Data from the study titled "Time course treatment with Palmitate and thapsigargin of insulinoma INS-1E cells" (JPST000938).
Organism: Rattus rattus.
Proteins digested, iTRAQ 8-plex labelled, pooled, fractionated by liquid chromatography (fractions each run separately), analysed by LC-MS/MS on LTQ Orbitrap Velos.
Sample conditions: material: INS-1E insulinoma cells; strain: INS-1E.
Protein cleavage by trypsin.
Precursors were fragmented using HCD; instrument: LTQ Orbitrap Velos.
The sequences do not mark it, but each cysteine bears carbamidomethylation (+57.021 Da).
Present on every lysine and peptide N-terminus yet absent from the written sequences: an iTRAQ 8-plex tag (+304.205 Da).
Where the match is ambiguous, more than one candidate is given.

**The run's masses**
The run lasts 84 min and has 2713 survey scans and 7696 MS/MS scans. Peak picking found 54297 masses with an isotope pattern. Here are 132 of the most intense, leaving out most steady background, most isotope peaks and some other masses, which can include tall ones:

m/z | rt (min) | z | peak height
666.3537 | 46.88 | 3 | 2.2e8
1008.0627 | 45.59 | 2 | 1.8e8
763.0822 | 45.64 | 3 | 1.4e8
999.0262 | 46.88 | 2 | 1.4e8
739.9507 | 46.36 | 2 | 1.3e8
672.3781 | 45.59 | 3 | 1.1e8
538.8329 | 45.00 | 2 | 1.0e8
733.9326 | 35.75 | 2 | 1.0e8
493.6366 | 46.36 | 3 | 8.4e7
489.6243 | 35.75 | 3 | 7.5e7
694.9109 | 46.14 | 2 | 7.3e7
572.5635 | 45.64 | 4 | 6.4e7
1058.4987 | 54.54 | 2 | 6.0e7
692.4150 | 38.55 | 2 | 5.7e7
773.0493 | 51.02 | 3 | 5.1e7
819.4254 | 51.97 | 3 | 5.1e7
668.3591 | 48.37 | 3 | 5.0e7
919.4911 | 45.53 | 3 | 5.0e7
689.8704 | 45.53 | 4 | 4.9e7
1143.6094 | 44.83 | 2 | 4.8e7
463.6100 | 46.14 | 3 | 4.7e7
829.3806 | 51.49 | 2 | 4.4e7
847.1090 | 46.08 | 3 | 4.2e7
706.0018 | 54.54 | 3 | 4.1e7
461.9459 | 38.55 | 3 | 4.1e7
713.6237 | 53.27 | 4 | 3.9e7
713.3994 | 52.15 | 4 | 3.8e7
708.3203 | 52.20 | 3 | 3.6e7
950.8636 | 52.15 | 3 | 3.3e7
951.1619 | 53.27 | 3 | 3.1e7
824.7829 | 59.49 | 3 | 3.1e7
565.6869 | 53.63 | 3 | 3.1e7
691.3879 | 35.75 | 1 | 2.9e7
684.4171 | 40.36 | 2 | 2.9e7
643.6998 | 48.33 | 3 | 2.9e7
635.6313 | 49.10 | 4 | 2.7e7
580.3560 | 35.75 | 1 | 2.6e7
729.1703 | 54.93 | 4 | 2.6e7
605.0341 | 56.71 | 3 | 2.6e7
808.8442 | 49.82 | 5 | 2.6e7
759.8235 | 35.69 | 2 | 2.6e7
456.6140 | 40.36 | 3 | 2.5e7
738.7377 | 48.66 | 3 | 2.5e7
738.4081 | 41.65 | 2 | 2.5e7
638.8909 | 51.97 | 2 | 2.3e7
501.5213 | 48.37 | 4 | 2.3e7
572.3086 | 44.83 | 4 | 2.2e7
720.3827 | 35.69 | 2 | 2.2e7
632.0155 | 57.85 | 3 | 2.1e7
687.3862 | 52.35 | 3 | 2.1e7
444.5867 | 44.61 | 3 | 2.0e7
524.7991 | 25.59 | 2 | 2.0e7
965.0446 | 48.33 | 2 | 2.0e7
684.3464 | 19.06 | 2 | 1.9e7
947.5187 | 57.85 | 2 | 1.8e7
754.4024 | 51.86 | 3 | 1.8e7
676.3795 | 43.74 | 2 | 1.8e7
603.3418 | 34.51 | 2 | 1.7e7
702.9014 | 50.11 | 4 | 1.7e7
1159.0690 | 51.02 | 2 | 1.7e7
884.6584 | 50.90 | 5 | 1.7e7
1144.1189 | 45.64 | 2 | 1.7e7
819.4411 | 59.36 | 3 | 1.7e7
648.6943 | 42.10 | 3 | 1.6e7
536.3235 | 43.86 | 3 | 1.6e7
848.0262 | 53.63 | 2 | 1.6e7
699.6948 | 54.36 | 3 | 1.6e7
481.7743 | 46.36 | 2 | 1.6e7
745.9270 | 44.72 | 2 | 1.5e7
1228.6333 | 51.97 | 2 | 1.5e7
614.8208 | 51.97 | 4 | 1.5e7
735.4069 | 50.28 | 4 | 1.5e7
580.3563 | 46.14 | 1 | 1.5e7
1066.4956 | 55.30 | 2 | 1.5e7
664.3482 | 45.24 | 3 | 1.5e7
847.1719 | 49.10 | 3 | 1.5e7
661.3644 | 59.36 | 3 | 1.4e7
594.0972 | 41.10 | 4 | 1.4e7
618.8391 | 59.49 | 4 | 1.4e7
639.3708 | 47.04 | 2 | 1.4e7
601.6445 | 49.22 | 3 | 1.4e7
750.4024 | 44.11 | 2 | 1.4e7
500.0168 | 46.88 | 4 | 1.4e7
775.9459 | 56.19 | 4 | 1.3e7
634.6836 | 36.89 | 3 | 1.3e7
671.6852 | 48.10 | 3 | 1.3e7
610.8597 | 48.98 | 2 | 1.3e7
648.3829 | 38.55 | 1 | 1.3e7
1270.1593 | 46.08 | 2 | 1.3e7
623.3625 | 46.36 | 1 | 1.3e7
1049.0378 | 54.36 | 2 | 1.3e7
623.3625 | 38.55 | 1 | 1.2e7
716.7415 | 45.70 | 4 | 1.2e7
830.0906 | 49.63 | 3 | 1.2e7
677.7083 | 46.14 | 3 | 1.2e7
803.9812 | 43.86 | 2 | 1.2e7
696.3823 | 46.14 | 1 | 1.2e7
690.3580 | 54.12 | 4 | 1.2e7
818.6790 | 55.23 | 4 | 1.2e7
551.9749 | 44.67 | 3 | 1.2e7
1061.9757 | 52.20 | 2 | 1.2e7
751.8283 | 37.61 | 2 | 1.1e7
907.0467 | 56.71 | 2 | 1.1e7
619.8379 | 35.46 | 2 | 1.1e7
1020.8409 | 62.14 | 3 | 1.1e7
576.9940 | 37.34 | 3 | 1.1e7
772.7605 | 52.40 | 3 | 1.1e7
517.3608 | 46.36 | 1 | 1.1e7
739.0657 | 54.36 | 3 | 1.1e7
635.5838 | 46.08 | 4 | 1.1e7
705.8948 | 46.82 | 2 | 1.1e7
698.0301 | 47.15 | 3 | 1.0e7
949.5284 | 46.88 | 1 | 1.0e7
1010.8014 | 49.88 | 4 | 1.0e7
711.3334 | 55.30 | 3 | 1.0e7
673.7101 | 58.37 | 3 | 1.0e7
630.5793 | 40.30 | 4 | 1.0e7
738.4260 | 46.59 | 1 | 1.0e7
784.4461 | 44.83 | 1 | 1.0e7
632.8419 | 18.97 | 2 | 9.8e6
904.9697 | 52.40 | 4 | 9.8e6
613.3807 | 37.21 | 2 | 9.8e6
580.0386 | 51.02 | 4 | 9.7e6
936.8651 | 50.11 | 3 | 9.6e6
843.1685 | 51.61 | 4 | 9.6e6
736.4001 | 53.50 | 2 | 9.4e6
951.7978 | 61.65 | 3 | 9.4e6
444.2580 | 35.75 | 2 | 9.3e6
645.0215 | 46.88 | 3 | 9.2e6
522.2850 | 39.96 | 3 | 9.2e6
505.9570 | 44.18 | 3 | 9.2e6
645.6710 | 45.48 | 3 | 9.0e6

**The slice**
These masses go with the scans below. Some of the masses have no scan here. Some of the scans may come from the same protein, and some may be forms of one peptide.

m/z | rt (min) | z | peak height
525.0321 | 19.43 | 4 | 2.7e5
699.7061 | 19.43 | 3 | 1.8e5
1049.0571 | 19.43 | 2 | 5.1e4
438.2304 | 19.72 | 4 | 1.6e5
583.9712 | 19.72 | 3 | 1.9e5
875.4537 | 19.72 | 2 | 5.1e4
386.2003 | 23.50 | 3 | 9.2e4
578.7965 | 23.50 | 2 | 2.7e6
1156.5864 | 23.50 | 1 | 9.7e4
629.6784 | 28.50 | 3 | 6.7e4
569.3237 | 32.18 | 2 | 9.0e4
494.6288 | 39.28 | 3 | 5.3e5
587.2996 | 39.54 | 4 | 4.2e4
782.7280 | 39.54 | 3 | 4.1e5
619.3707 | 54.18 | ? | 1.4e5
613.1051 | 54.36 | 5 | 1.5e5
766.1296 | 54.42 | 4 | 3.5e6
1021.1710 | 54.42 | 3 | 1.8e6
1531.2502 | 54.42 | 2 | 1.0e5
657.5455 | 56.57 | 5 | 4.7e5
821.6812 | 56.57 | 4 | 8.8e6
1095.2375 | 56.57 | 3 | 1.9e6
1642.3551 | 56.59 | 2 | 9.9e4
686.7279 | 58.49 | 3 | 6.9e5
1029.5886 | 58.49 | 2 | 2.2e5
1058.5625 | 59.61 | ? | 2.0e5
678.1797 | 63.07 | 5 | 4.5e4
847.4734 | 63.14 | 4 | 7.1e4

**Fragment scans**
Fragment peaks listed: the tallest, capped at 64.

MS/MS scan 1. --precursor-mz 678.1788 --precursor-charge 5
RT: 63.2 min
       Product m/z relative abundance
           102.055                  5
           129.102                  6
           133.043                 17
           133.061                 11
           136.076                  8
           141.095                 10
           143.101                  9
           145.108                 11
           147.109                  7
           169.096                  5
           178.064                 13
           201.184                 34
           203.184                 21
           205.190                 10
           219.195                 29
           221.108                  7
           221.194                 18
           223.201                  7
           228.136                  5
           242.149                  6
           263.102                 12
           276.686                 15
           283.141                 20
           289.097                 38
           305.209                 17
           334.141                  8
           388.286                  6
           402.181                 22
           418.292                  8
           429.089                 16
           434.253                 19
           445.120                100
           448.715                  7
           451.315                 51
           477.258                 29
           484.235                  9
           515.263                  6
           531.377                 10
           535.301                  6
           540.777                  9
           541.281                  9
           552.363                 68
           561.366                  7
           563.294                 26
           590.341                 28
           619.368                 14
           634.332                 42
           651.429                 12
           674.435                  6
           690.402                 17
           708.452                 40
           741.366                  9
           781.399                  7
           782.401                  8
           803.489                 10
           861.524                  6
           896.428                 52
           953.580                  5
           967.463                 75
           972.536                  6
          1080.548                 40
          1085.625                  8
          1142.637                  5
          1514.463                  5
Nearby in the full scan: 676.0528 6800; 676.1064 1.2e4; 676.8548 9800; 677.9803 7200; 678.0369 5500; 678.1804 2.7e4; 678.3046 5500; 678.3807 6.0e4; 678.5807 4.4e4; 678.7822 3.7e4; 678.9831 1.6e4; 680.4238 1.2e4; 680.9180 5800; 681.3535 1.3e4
Marked peaks: y1 +K 451.32; y2 +T 552.36; y2++ 276.69; y3 +V 651.43; y4 +G 708.45; y11++ 861.52; y13++ +IA 953.58; b1 +E 434.25; b2 +E 563.29; b3 +A 634.33; b4 +F 781.40; b5 +D 896.43; b6 +A 967.46; b7 +I 1080.55; a2 535.30; int(PA) 169.10; int(NI) 228.14; int(QL) 242.15; int(FD) 263.10; int(PAN) 283.14; int(CQ) 289.10; int(AFD) 334.14; int(ICQ) 402.18; int(ICQL) 515.26; int(AGK) 561.37; int(GKE) 619.37; int(AGKE) 690.40; immonium E 102.06; immonium C(cam) 133.04; intact tag 305.21
Putative peptide: EEAFDAICQLIAGKEPANIGVTK
Est. probability: 99%
Competing matches: -
From: Tubulin polymerization-promoting protein family member 3 (Tppp3, Q5PPN5, Rattus norvegicus)

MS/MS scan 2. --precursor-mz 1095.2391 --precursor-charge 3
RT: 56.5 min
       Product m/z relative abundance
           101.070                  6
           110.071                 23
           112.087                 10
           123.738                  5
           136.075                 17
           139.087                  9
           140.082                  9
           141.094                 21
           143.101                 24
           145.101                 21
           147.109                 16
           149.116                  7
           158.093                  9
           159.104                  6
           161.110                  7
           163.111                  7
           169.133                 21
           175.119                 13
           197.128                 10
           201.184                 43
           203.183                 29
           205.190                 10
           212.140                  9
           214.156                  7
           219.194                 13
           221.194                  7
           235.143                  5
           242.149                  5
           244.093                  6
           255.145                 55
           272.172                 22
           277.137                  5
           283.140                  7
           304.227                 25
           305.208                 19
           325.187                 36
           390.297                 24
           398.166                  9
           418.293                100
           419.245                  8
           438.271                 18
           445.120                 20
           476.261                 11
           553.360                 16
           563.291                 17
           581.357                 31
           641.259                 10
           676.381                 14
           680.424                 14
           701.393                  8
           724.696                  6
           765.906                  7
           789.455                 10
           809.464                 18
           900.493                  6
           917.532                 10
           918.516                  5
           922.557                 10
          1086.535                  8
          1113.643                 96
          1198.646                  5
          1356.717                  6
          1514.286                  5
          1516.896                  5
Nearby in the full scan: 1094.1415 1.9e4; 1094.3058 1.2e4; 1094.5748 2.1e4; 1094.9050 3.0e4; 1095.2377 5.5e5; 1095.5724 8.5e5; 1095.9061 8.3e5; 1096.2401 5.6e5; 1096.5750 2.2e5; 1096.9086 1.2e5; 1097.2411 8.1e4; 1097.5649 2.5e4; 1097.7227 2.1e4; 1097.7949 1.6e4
Marked peaks: y1 +R 175.12; y2 +P 272.17; y3 +F 419.25; y4 +G 476.26; y5 +S 563.29; y6 +L 676.38; y7 +L 789.46; y8 +Q 917.53; y10 +PV 1113.64; y12 +QD 1356.72; b1 +L 418.29; b2 +Y 581.36; b3 +V 680.42; b4 +E 809.46; b5 +L 922.56; b9++ 701.39; b10++ +E 765.91; y1-NH3 158.09; y2-NH3 255.15; y8-NH3 900.49; a1 390.30; a2 553.36; int(PV-CO) 169.13; int(PV) 197.13; int(QL-CO) 214.16; int(QL) 242.15; int(QD) 244.09; int(PGQ) 283.14; int(PVQ) 325.19; int(PGQD) 398.17; int(PVQL) 438.27; int(PGQDQD) 641.26; immonium Q 101.07; immonium H 110.07; immonium R-NH3 112.09; immonium Y 136.08; intact tag 305.21
Putative peptide: LYVELHRGEEPGQDQDPVQLLSGFPR
Est. probability: 99%
Competing matches: -
From: UBX domain-containing protein 1 (Ubxn1, Q499N6, Rattus norvegicus)

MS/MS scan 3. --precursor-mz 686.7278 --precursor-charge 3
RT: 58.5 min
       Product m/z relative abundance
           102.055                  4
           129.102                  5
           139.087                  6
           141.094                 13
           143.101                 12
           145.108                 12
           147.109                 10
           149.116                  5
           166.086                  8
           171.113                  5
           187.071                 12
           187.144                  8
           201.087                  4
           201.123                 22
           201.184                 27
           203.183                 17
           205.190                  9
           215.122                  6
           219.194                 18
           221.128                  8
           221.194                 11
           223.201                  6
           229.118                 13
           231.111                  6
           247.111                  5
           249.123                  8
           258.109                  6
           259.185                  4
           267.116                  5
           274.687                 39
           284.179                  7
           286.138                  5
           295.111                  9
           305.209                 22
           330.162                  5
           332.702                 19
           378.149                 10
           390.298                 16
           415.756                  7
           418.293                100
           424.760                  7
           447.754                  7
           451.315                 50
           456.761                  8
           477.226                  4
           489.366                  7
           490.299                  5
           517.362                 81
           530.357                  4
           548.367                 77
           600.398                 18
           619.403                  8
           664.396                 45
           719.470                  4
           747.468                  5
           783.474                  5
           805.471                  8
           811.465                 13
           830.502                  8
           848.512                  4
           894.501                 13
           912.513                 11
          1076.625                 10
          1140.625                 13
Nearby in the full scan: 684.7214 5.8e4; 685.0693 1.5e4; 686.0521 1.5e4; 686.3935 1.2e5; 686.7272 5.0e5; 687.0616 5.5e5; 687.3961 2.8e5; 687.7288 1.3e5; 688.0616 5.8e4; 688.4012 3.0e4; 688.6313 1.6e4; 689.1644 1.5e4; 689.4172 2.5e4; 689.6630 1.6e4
Marked peaks: y1 +K 451.32; y2 +P 548.37; y2++ 274.69; y3 +A 619.40; y5 +GE 805.47; b1 +I 418.29; b2 +V 517.36; b3 +M[Oxidation] 664.40; b4 +F 811.47; b5 +T 912.51; b7 +ID 1140.63; y2-H2O 530.36; b3-CH4SO 600.40; b4-CH4SO 747.47; b5-CH4SO 848.51; b5-H2O 894.50; b7-CH4SO 1076.63; a1 390.30; a2 489.37; a4 783.47; int(IG) 171.11; int(GE) 187.07; int(EA) 201.09; int(ID-CO) 201.12; int(FT-CO) 221.13; int(ID) 229.12; int(FT-H2O) 231.11; int(VM[Oxidation]) 247.11; int(FT) 249.12; int(GEA) 258.11; int(M[Oxidation]F-CO) 267.12; int(DIG) 286.14; int(M[Oxidation]F) 295.11; int(TID) 330.16; int(FTID) 477.23; immonium E 102.06; intact tag 305.21
Putative peptide: IVM[Oxidation]FTIDIGEAPK
Est. probability: 99%
Competing matches: -
From: Transmembrane emp24 domain-containing protein 2 (Tmed2, Q63524, Rattus norvegicus)

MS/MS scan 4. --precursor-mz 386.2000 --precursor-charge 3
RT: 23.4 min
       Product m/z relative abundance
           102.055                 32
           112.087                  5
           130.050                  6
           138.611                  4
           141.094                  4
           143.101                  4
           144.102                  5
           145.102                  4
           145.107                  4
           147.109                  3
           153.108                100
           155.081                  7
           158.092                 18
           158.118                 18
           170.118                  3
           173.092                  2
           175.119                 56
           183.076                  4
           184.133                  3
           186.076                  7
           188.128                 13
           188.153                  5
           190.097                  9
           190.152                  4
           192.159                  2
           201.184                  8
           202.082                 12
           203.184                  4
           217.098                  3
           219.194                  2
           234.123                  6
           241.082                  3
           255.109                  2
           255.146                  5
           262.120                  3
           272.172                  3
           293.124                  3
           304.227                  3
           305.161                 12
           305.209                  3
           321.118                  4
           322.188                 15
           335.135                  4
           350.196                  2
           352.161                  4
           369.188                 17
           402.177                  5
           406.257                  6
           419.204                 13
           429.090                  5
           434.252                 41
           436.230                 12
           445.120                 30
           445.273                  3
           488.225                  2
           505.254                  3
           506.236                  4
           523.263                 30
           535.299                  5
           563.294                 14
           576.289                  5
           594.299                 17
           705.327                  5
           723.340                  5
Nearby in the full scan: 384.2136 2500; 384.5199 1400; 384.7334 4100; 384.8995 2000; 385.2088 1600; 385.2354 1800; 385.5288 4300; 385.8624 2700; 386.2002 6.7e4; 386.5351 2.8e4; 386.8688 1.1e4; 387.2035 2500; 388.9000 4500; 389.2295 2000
Marked peaks: y1 +R 175.12; y2 +F 322.19; y3 +N 436.23; y4 +S 523.26; y5 +A 594.30; y6 +E 723.34; b1 +E 434.25; b2 +E 563.29; y1-NH3 158.09; y2-NH3 305.16; y3-NH3 419.20; y4-H2O 505.25; y4-NH3 506.24; y5-H2O 576.29; y6-H2O 705.33; a1 406.26; a2 535.30; int(SN) 202.08; int(NF-CO) 234.12; int(NF) 262.12; immonium E 102.06; immonium R-NH3 112.09; intact tag 305.21
Putative peptide: EEASNFR
Est. probability: 99%
Competing matches: -
From: Proteasome subunit alpha type-3 (Psma3, P18422, Rattus norvegicus)

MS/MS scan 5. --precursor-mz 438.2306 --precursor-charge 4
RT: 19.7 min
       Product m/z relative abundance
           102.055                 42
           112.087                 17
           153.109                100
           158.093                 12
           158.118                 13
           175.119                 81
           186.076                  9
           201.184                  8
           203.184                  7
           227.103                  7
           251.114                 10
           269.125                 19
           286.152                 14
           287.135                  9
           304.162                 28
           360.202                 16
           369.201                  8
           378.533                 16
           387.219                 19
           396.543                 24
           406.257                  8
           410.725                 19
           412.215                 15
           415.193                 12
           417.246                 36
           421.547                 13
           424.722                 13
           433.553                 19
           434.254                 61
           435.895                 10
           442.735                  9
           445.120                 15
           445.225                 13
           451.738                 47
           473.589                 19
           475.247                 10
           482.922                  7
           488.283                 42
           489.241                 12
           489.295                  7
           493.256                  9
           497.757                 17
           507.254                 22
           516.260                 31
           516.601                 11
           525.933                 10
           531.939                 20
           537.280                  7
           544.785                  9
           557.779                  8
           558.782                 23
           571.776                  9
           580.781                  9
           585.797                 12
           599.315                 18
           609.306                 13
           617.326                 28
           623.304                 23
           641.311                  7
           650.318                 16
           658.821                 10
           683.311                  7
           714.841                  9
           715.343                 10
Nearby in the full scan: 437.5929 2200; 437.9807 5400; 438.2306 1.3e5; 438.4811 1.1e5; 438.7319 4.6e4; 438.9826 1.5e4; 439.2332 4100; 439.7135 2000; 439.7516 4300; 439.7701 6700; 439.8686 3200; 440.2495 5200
Marked peaks: y1 +R 175.12; y2 +E 304.16; y3 +L 417.25; y4 +A 488.28; y5 +E 617.33; y6++ +R 387.22; y7++ +E 451.74; y8++ +E 516.26; y9+++ +R 396.54; b1 +E 434.25; b3++ +ER 360.20; b4++ +E 424.72; b5++ +E 489.24; b6+++ +R 378.53; b7+++ +E 421.55; b8+++ +A 445.23; b9+++ +L 482.92; b10+++ +E 525.93; y1-NH3 158.09; y2-H2O 286.15; y2-NH3 287.14; y5-H2O 599.32; y7-H2O++ 442.74; y8-H2O++ 507.25; y9-NH3++ 585.80; y10-NH3++ 650.32; b6-NH3++ 558.78; b7-NH3++ 623.30; a1 406.26; int(ERE) 415.19; immonium E 102.06; immonium R-NH3 112.09; y4 13C 489.30
Putative peptide: EEREEREALER
Est. probability: 99%
Competing matches: -
From: UBX domain-containing protein 1 (Ubxn1, Q499N6, Rattus norvegicus)

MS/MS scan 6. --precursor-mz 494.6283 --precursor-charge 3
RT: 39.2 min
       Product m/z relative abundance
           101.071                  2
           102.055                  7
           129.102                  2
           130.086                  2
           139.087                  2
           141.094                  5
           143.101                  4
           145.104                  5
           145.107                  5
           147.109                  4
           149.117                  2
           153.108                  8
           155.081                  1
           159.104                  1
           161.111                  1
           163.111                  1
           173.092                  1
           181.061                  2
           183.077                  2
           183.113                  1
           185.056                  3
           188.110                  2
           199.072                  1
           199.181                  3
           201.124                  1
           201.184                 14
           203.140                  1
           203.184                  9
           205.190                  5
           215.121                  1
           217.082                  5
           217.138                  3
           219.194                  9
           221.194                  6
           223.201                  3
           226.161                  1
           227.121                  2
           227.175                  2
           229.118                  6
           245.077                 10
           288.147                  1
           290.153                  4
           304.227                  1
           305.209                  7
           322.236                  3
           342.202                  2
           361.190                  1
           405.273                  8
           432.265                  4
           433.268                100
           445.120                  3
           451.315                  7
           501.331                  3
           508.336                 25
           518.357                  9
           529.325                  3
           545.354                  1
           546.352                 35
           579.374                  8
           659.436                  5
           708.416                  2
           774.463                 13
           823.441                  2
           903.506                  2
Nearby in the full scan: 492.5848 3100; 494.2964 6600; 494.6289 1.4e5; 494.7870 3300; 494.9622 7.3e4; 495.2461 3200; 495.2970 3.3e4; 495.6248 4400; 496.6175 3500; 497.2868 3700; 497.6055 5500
Marked peaks: y1 +K 451.32; y1++ 226.16; y2 +G 508.34; y3 +A 579.37; y4 +E 708.42; y5 +D 823.44; b1 +Q 433.27; b2 +I 546.35; b3 +L 659.44; b4 +D 774.46; b5 +E 903.51; b2-NH3 529.33; a1 405.27; a2 518.36; int(IL-CO) 199.18; int(LD-CO) 201.12; int(DE-CO) 217.08; int(IL) 227.18; int(LD) 229.12; int(DE) 245.08; int(ILD) 342.20; immonium Q 101.07; immonium E 102.06; intact tag 305.21
Putative peptide: QILDEAGK
Est. probability: 99%
Competing matches: -
From: Vinculin (Vcl, P85972, Rattus norvegicus)

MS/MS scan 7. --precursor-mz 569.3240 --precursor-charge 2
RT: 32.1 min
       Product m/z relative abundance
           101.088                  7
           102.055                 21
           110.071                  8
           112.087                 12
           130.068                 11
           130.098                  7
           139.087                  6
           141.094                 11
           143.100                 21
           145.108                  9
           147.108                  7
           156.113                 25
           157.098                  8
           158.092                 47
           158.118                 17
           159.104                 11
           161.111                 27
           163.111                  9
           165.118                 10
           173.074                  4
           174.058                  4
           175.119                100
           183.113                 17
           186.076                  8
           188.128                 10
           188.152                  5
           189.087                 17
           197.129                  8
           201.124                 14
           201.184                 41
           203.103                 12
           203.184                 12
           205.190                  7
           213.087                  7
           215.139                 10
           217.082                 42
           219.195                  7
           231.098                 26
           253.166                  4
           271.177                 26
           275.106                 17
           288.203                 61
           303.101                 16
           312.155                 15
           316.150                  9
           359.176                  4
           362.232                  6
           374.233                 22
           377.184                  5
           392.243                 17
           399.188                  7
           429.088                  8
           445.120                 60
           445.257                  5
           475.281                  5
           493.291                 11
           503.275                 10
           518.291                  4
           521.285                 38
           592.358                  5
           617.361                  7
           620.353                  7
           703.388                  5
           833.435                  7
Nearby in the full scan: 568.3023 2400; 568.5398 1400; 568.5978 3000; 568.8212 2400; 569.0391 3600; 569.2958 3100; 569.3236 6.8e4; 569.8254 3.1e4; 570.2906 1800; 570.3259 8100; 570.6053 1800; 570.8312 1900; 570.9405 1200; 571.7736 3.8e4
Marked peaks: y1 +R 175.12; y2 +L 288.20; y4 +TE 518.29; y5 +V 617.36; b1 +S 392.24; b2 +E 521.29; b3 +V 620.35; y1-NH3 158.09; y2-NH3 271.18; b2-H2O 503.28; b4-H2O 703.39; a2 493.29; a3 592.36; immonium E 102.06; immonium R-NH3 112.09
Putative peptide: SEVTELR
Est. probability: 85%
Competing matches: -
From: Insulin receptor-related protein (Insrr, Q64716, Rattus norvegicus)

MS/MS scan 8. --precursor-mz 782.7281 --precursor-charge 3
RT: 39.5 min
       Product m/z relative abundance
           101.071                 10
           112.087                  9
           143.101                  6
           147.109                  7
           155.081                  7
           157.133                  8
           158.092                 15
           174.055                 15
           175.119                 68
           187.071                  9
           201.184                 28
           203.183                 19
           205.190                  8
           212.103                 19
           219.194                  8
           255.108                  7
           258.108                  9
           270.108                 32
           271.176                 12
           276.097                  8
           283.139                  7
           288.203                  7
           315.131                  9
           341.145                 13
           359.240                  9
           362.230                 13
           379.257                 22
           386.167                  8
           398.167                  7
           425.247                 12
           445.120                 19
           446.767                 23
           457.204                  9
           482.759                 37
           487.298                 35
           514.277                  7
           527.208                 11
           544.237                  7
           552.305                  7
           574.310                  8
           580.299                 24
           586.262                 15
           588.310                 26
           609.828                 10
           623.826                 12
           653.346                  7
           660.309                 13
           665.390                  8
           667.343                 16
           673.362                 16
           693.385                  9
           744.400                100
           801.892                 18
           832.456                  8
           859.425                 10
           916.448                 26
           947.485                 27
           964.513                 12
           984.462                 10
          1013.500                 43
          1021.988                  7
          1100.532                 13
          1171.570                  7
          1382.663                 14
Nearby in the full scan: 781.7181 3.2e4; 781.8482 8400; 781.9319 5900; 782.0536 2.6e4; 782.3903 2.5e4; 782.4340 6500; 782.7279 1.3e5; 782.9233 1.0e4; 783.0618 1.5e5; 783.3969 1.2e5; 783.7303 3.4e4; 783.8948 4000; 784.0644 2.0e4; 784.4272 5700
Marked peaks: y1 +R 175.12; y2 +I 288.20; y3 +A 359.24; y4 +Q 487.30; y6 +GE 673.36; y7 +A 744.40; y8 +D 859.43; y9 +G 916.45; y10 +P 1013.50; y11 +S 1100.53; y12 +A 1171.57; y14 +PN 1382.66; b1 +G 362.23; b2 +W[Dioxidation] 580.30; b3 +L 693.39; b4++ +R 425.25; b5 +D 964.51; b5++ 482.76; b7++ +PN 588.31; b8++ +A 623.83; b9++ +S 667.34; b12++ +PGD 801.89; y1-NH3 158.09; y2-NH3 271.18; y18-NH3++ 984.46; b4-NH3 832.46; b5-NH3 947.49; a2 552.31; a3 665.39; int(PG) 155.08; int(DA) 187.07; int(PN) 212.10; int(EQ) 258.11; int(PGD) 270.11; int(PNA) 283.14; int(GEQ) 315.13; int(PGDA) 341.15; int(AGEQ) 386.17; int(DPNA) 398.17; int(PGDAGE) 527.21; immonium Q 101.07; immonium R-NH3 112.09
Putative peptide: GW[Dioxidation]LRDPNASPGDAGEQAIR
Est. probability: 90%
Competing matches: -
From: Vinculin (Vcl, P85972, Rattus norvegicus)

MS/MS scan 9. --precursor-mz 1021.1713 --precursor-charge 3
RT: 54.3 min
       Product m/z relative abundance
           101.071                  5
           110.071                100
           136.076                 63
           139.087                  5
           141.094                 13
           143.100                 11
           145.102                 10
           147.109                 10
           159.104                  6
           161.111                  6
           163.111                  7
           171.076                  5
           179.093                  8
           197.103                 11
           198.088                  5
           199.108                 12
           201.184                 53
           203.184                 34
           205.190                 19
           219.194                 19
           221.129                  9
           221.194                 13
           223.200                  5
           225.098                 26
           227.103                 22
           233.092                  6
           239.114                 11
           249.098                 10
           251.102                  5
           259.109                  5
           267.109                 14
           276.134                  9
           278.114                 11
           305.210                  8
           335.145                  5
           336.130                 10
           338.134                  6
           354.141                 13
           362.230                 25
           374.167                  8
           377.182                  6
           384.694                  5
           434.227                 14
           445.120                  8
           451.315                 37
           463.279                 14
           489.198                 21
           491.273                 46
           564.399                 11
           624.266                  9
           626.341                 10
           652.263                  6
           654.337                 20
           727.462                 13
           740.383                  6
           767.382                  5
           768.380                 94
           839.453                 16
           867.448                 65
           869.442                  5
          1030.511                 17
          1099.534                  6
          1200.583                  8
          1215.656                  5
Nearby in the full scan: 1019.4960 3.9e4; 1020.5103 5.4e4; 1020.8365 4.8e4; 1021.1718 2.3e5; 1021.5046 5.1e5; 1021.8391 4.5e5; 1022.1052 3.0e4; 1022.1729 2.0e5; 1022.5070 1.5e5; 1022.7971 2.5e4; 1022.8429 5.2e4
Marked peaks: y1 +K 451.32; y2 +L 564.40; y3 +Y 727.46; y7 1215.66; b1 +G 362.23; b2 +E 491.27; b3 +Y 654.34; b4 +N 768.38; b5 +V 867.45; b6 +Y 1030.51; b7-H2O 1099.53; b8-H2O 1200.58; a2 463.28; a3 626.34; a4 740.38; a5 839.45; int(SH-CO) 197.10; int(EP-CO) 199.11; int(SH) 225.10; int(EP) 227.10; int(YS-H2O) 233.09; int(HE-CO) 239.11; int(HE-H2O) 249.10; int(YS) 251.10; int(HE) 267.11; int(FQ) 276.13; int(YN) 278.11; int(SHE-H2O) 336.13; int(SHE) 354.14; int(PEF) 374.17; int(YNV) 377.18; int(PEFD) 489.20; int(PEFDY) 652.26; immonium Q 101.07; immonium H 110.07; immonium Y 136.08; intact tag 305.21
Putative peptide: GEYNVYSTFQSHEPEFDYLK
Est. probability: 99%
Competing matches: -
From: Serine/threonine-protein phosphatase 2A 55 kDa regulatory subunit B alpha isoform (Ppp2r2a, P36876, Rattus norvegicus) (or a close relative)

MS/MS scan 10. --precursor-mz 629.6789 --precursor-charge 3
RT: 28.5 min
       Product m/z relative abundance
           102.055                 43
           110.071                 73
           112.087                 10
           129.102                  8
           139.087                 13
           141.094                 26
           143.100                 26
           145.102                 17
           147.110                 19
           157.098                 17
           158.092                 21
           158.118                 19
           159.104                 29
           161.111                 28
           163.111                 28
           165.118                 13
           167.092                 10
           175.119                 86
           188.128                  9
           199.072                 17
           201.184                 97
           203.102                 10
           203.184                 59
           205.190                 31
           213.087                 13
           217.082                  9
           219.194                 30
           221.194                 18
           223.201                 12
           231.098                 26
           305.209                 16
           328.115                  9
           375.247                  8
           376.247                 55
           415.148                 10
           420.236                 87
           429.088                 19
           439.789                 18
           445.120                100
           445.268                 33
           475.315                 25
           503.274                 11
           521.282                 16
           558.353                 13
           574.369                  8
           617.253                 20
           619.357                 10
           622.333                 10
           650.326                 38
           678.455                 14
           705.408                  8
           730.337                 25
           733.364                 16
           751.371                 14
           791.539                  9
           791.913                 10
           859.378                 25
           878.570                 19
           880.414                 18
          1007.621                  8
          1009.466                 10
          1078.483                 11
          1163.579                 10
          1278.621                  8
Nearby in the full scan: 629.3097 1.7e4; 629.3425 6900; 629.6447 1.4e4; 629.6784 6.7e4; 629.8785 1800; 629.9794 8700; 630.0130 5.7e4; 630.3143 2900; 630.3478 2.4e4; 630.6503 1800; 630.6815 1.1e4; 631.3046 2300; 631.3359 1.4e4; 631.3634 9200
Marked peaks: y1 +R 175.12; y3 +AK 678.46; y4 +L 791.54; y5 +S 878.57; y5++ 439.79; y6 +E 1007.62; y8++ +TE 619.36; b1 +N[Deamidated] 420.24; b2 +T 521.28; b3 +E 650.33; b4 +T 751.37; b5 +E 880.41; b6 +E 1009.47; y1-NH3 158.09; b2-H2O 503.27; b4-H2O 733.36; b7-H2O 1078.48; a3 622.33; immonium E 102.06; immonium R-NH3 112.09; intact tag 305.21
Putative peptide: N[Deamidated]TETEESLAKR
Est. probability: 99%
Competing matches: -
From: Guanylate kinase (Guk1, A6HEY0, Rattus norvegicus)

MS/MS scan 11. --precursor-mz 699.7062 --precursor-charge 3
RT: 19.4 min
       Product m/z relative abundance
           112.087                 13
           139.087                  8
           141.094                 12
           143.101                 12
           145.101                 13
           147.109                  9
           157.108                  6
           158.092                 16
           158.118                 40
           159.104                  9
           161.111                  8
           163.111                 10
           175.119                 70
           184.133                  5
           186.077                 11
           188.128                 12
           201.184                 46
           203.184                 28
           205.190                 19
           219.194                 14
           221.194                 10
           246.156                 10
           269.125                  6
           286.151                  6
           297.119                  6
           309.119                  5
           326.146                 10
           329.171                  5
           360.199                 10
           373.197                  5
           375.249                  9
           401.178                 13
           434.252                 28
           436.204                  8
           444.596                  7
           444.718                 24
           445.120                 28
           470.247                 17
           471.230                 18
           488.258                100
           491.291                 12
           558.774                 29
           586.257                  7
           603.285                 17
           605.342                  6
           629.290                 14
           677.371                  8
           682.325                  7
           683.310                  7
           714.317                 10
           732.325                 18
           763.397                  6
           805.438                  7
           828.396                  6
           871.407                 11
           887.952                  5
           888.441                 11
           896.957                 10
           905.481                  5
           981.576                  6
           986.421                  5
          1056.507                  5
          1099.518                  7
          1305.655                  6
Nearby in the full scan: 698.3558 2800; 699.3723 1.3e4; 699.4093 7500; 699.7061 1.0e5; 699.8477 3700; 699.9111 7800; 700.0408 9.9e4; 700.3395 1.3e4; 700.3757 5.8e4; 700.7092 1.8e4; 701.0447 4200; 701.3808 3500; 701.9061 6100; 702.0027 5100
Marked peaks: y1 +R 175.12; y3 +GQ 360.20; y4 +Q 488.26; y5 +D 603.29; y6 +E 732.33; y7 +R 888.44; y7++ 444.72; y9++ +LD 558.77; b1 +E 434.25; b3 +KD 981.58; b3++ 491.29; b5++ +LD 605.34; b8++ +RED 805.44; y1-H2O 157.11; y1-NH3 158.09; y2-NH3 286.15; y4-H2O 470.25; y4-NH3 471.23; y5-NH3 586.26; y6-H2O 714.32; y7-NH3 871.41; y7-NH3++ 436.20; y8-NH3 986.42; y9-NH3 1099.52; int(DRE) 401.18; immonium R-NH3 112.09
Putative peptide: EKDLDREDQGQR
Est. probability: 99%
Competing matches: -
From: Microtubule-associated protein 1A (Map1a, P34926, Rattus norvegicus)

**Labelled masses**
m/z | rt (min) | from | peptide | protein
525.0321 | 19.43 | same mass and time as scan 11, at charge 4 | EKDLDREDQGQR | Map1a
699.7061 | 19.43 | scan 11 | EKDLDREDQGQR | Map1a
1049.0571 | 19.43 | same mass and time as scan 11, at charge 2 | EKDLDREDQGQR | Map1a
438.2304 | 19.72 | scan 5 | EEREEREALER | Ubxn1
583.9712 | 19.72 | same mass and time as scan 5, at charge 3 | EEREEREALER | Ubxn1
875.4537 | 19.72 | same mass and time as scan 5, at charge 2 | EEREEREALER | Ubxn1
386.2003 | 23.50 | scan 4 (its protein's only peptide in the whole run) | EEASNFR | Psma3 (rests on one peptide)
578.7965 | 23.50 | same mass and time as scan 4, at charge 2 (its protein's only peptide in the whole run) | EEASNFR | Psma3 (rests on one peptide)
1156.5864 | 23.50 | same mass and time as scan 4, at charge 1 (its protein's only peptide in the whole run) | EEASNFR | Psma3 (rests on one peptide)
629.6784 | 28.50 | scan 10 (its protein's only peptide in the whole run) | N[Deamidated]TETEESLAKR | Guk1 (rests on one peptide)
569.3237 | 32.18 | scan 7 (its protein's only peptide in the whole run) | SEVTELR | Insrr (rests on one peptide)
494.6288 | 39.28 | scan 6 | QILDEAGK | Vcl
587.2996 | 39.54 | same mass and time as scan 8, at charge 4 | GW[Dioxidation]LRDPNASPGDAGEQAIR | Vcl
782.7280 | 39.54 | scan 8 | GW[Dioxidation]LRDPNASPGDAGEQAIR | Vcl
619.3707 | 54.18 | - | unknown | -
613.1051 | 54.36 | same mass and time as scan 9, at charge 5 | GEYNVYSTFQSHEPEFDYLK | Ppp2r2a (or a close relative)
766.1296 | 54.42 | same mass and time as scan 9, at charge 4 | GEYNVYSTFQSHEPEFDYLK | Ppp2r2a (or a close relative)
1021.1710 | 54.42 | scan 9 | GEYNVYSTFQSHEPEFDYLK | Ppp2r2a (or a close relative)
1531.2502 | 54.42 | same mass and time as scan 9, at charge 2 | GEYNVYSTFQSHEPEFDYLK | Ppp2r2a (or a close relative)
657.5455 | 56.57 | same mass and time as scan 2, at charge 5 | LYVELHRGEEPGQDQDPVQLLSGFPR | Ubxn1
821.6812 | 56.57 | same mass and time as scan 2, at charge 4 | LYVELHRGEEPGQDQDPVQLLSGFPR | Ubxn1
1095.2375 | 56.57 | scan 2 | LYVELHRGEEPGQDQDPVQLLSGFPR | Ubxn1
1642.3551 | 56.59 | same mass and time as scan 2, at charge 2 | LYVELHRGEEPGQDQDPVQLLSGFPR | Ubxn1
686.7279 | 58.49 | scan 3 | IVM[Oxidation]FTIDIGEAPK | Tmed2
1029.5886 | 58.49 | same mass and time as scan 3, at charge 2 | IVM[Oxidation]FTIDIGEAPK | Tmed2
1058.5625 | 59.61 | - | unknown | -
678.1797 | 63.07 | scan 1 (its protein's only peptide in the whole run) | EEAFDAICQLIAGKEPANIGVTK | Tppp3 (rests on one peptide)
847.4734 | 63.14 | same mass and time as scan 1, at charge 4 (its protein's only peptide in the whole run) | EEAFDAICQLIAGKEPANIGVTK | Tppp3 (rests on one peptide)

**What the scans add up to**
- Scans 2 and 5: 2 peptides of UBX domain-containing protein 1 (Ubxn1, Q499N6, Rattus norvegicus). These scans cover residues 110-120 and 241-266 of its 297 residues.
- Scans 6 and 8: 2 peptides of Vinculin (Vcl, P85972, Rattus norvegicus). These scans cover residues 282-308 of its 1066 residues.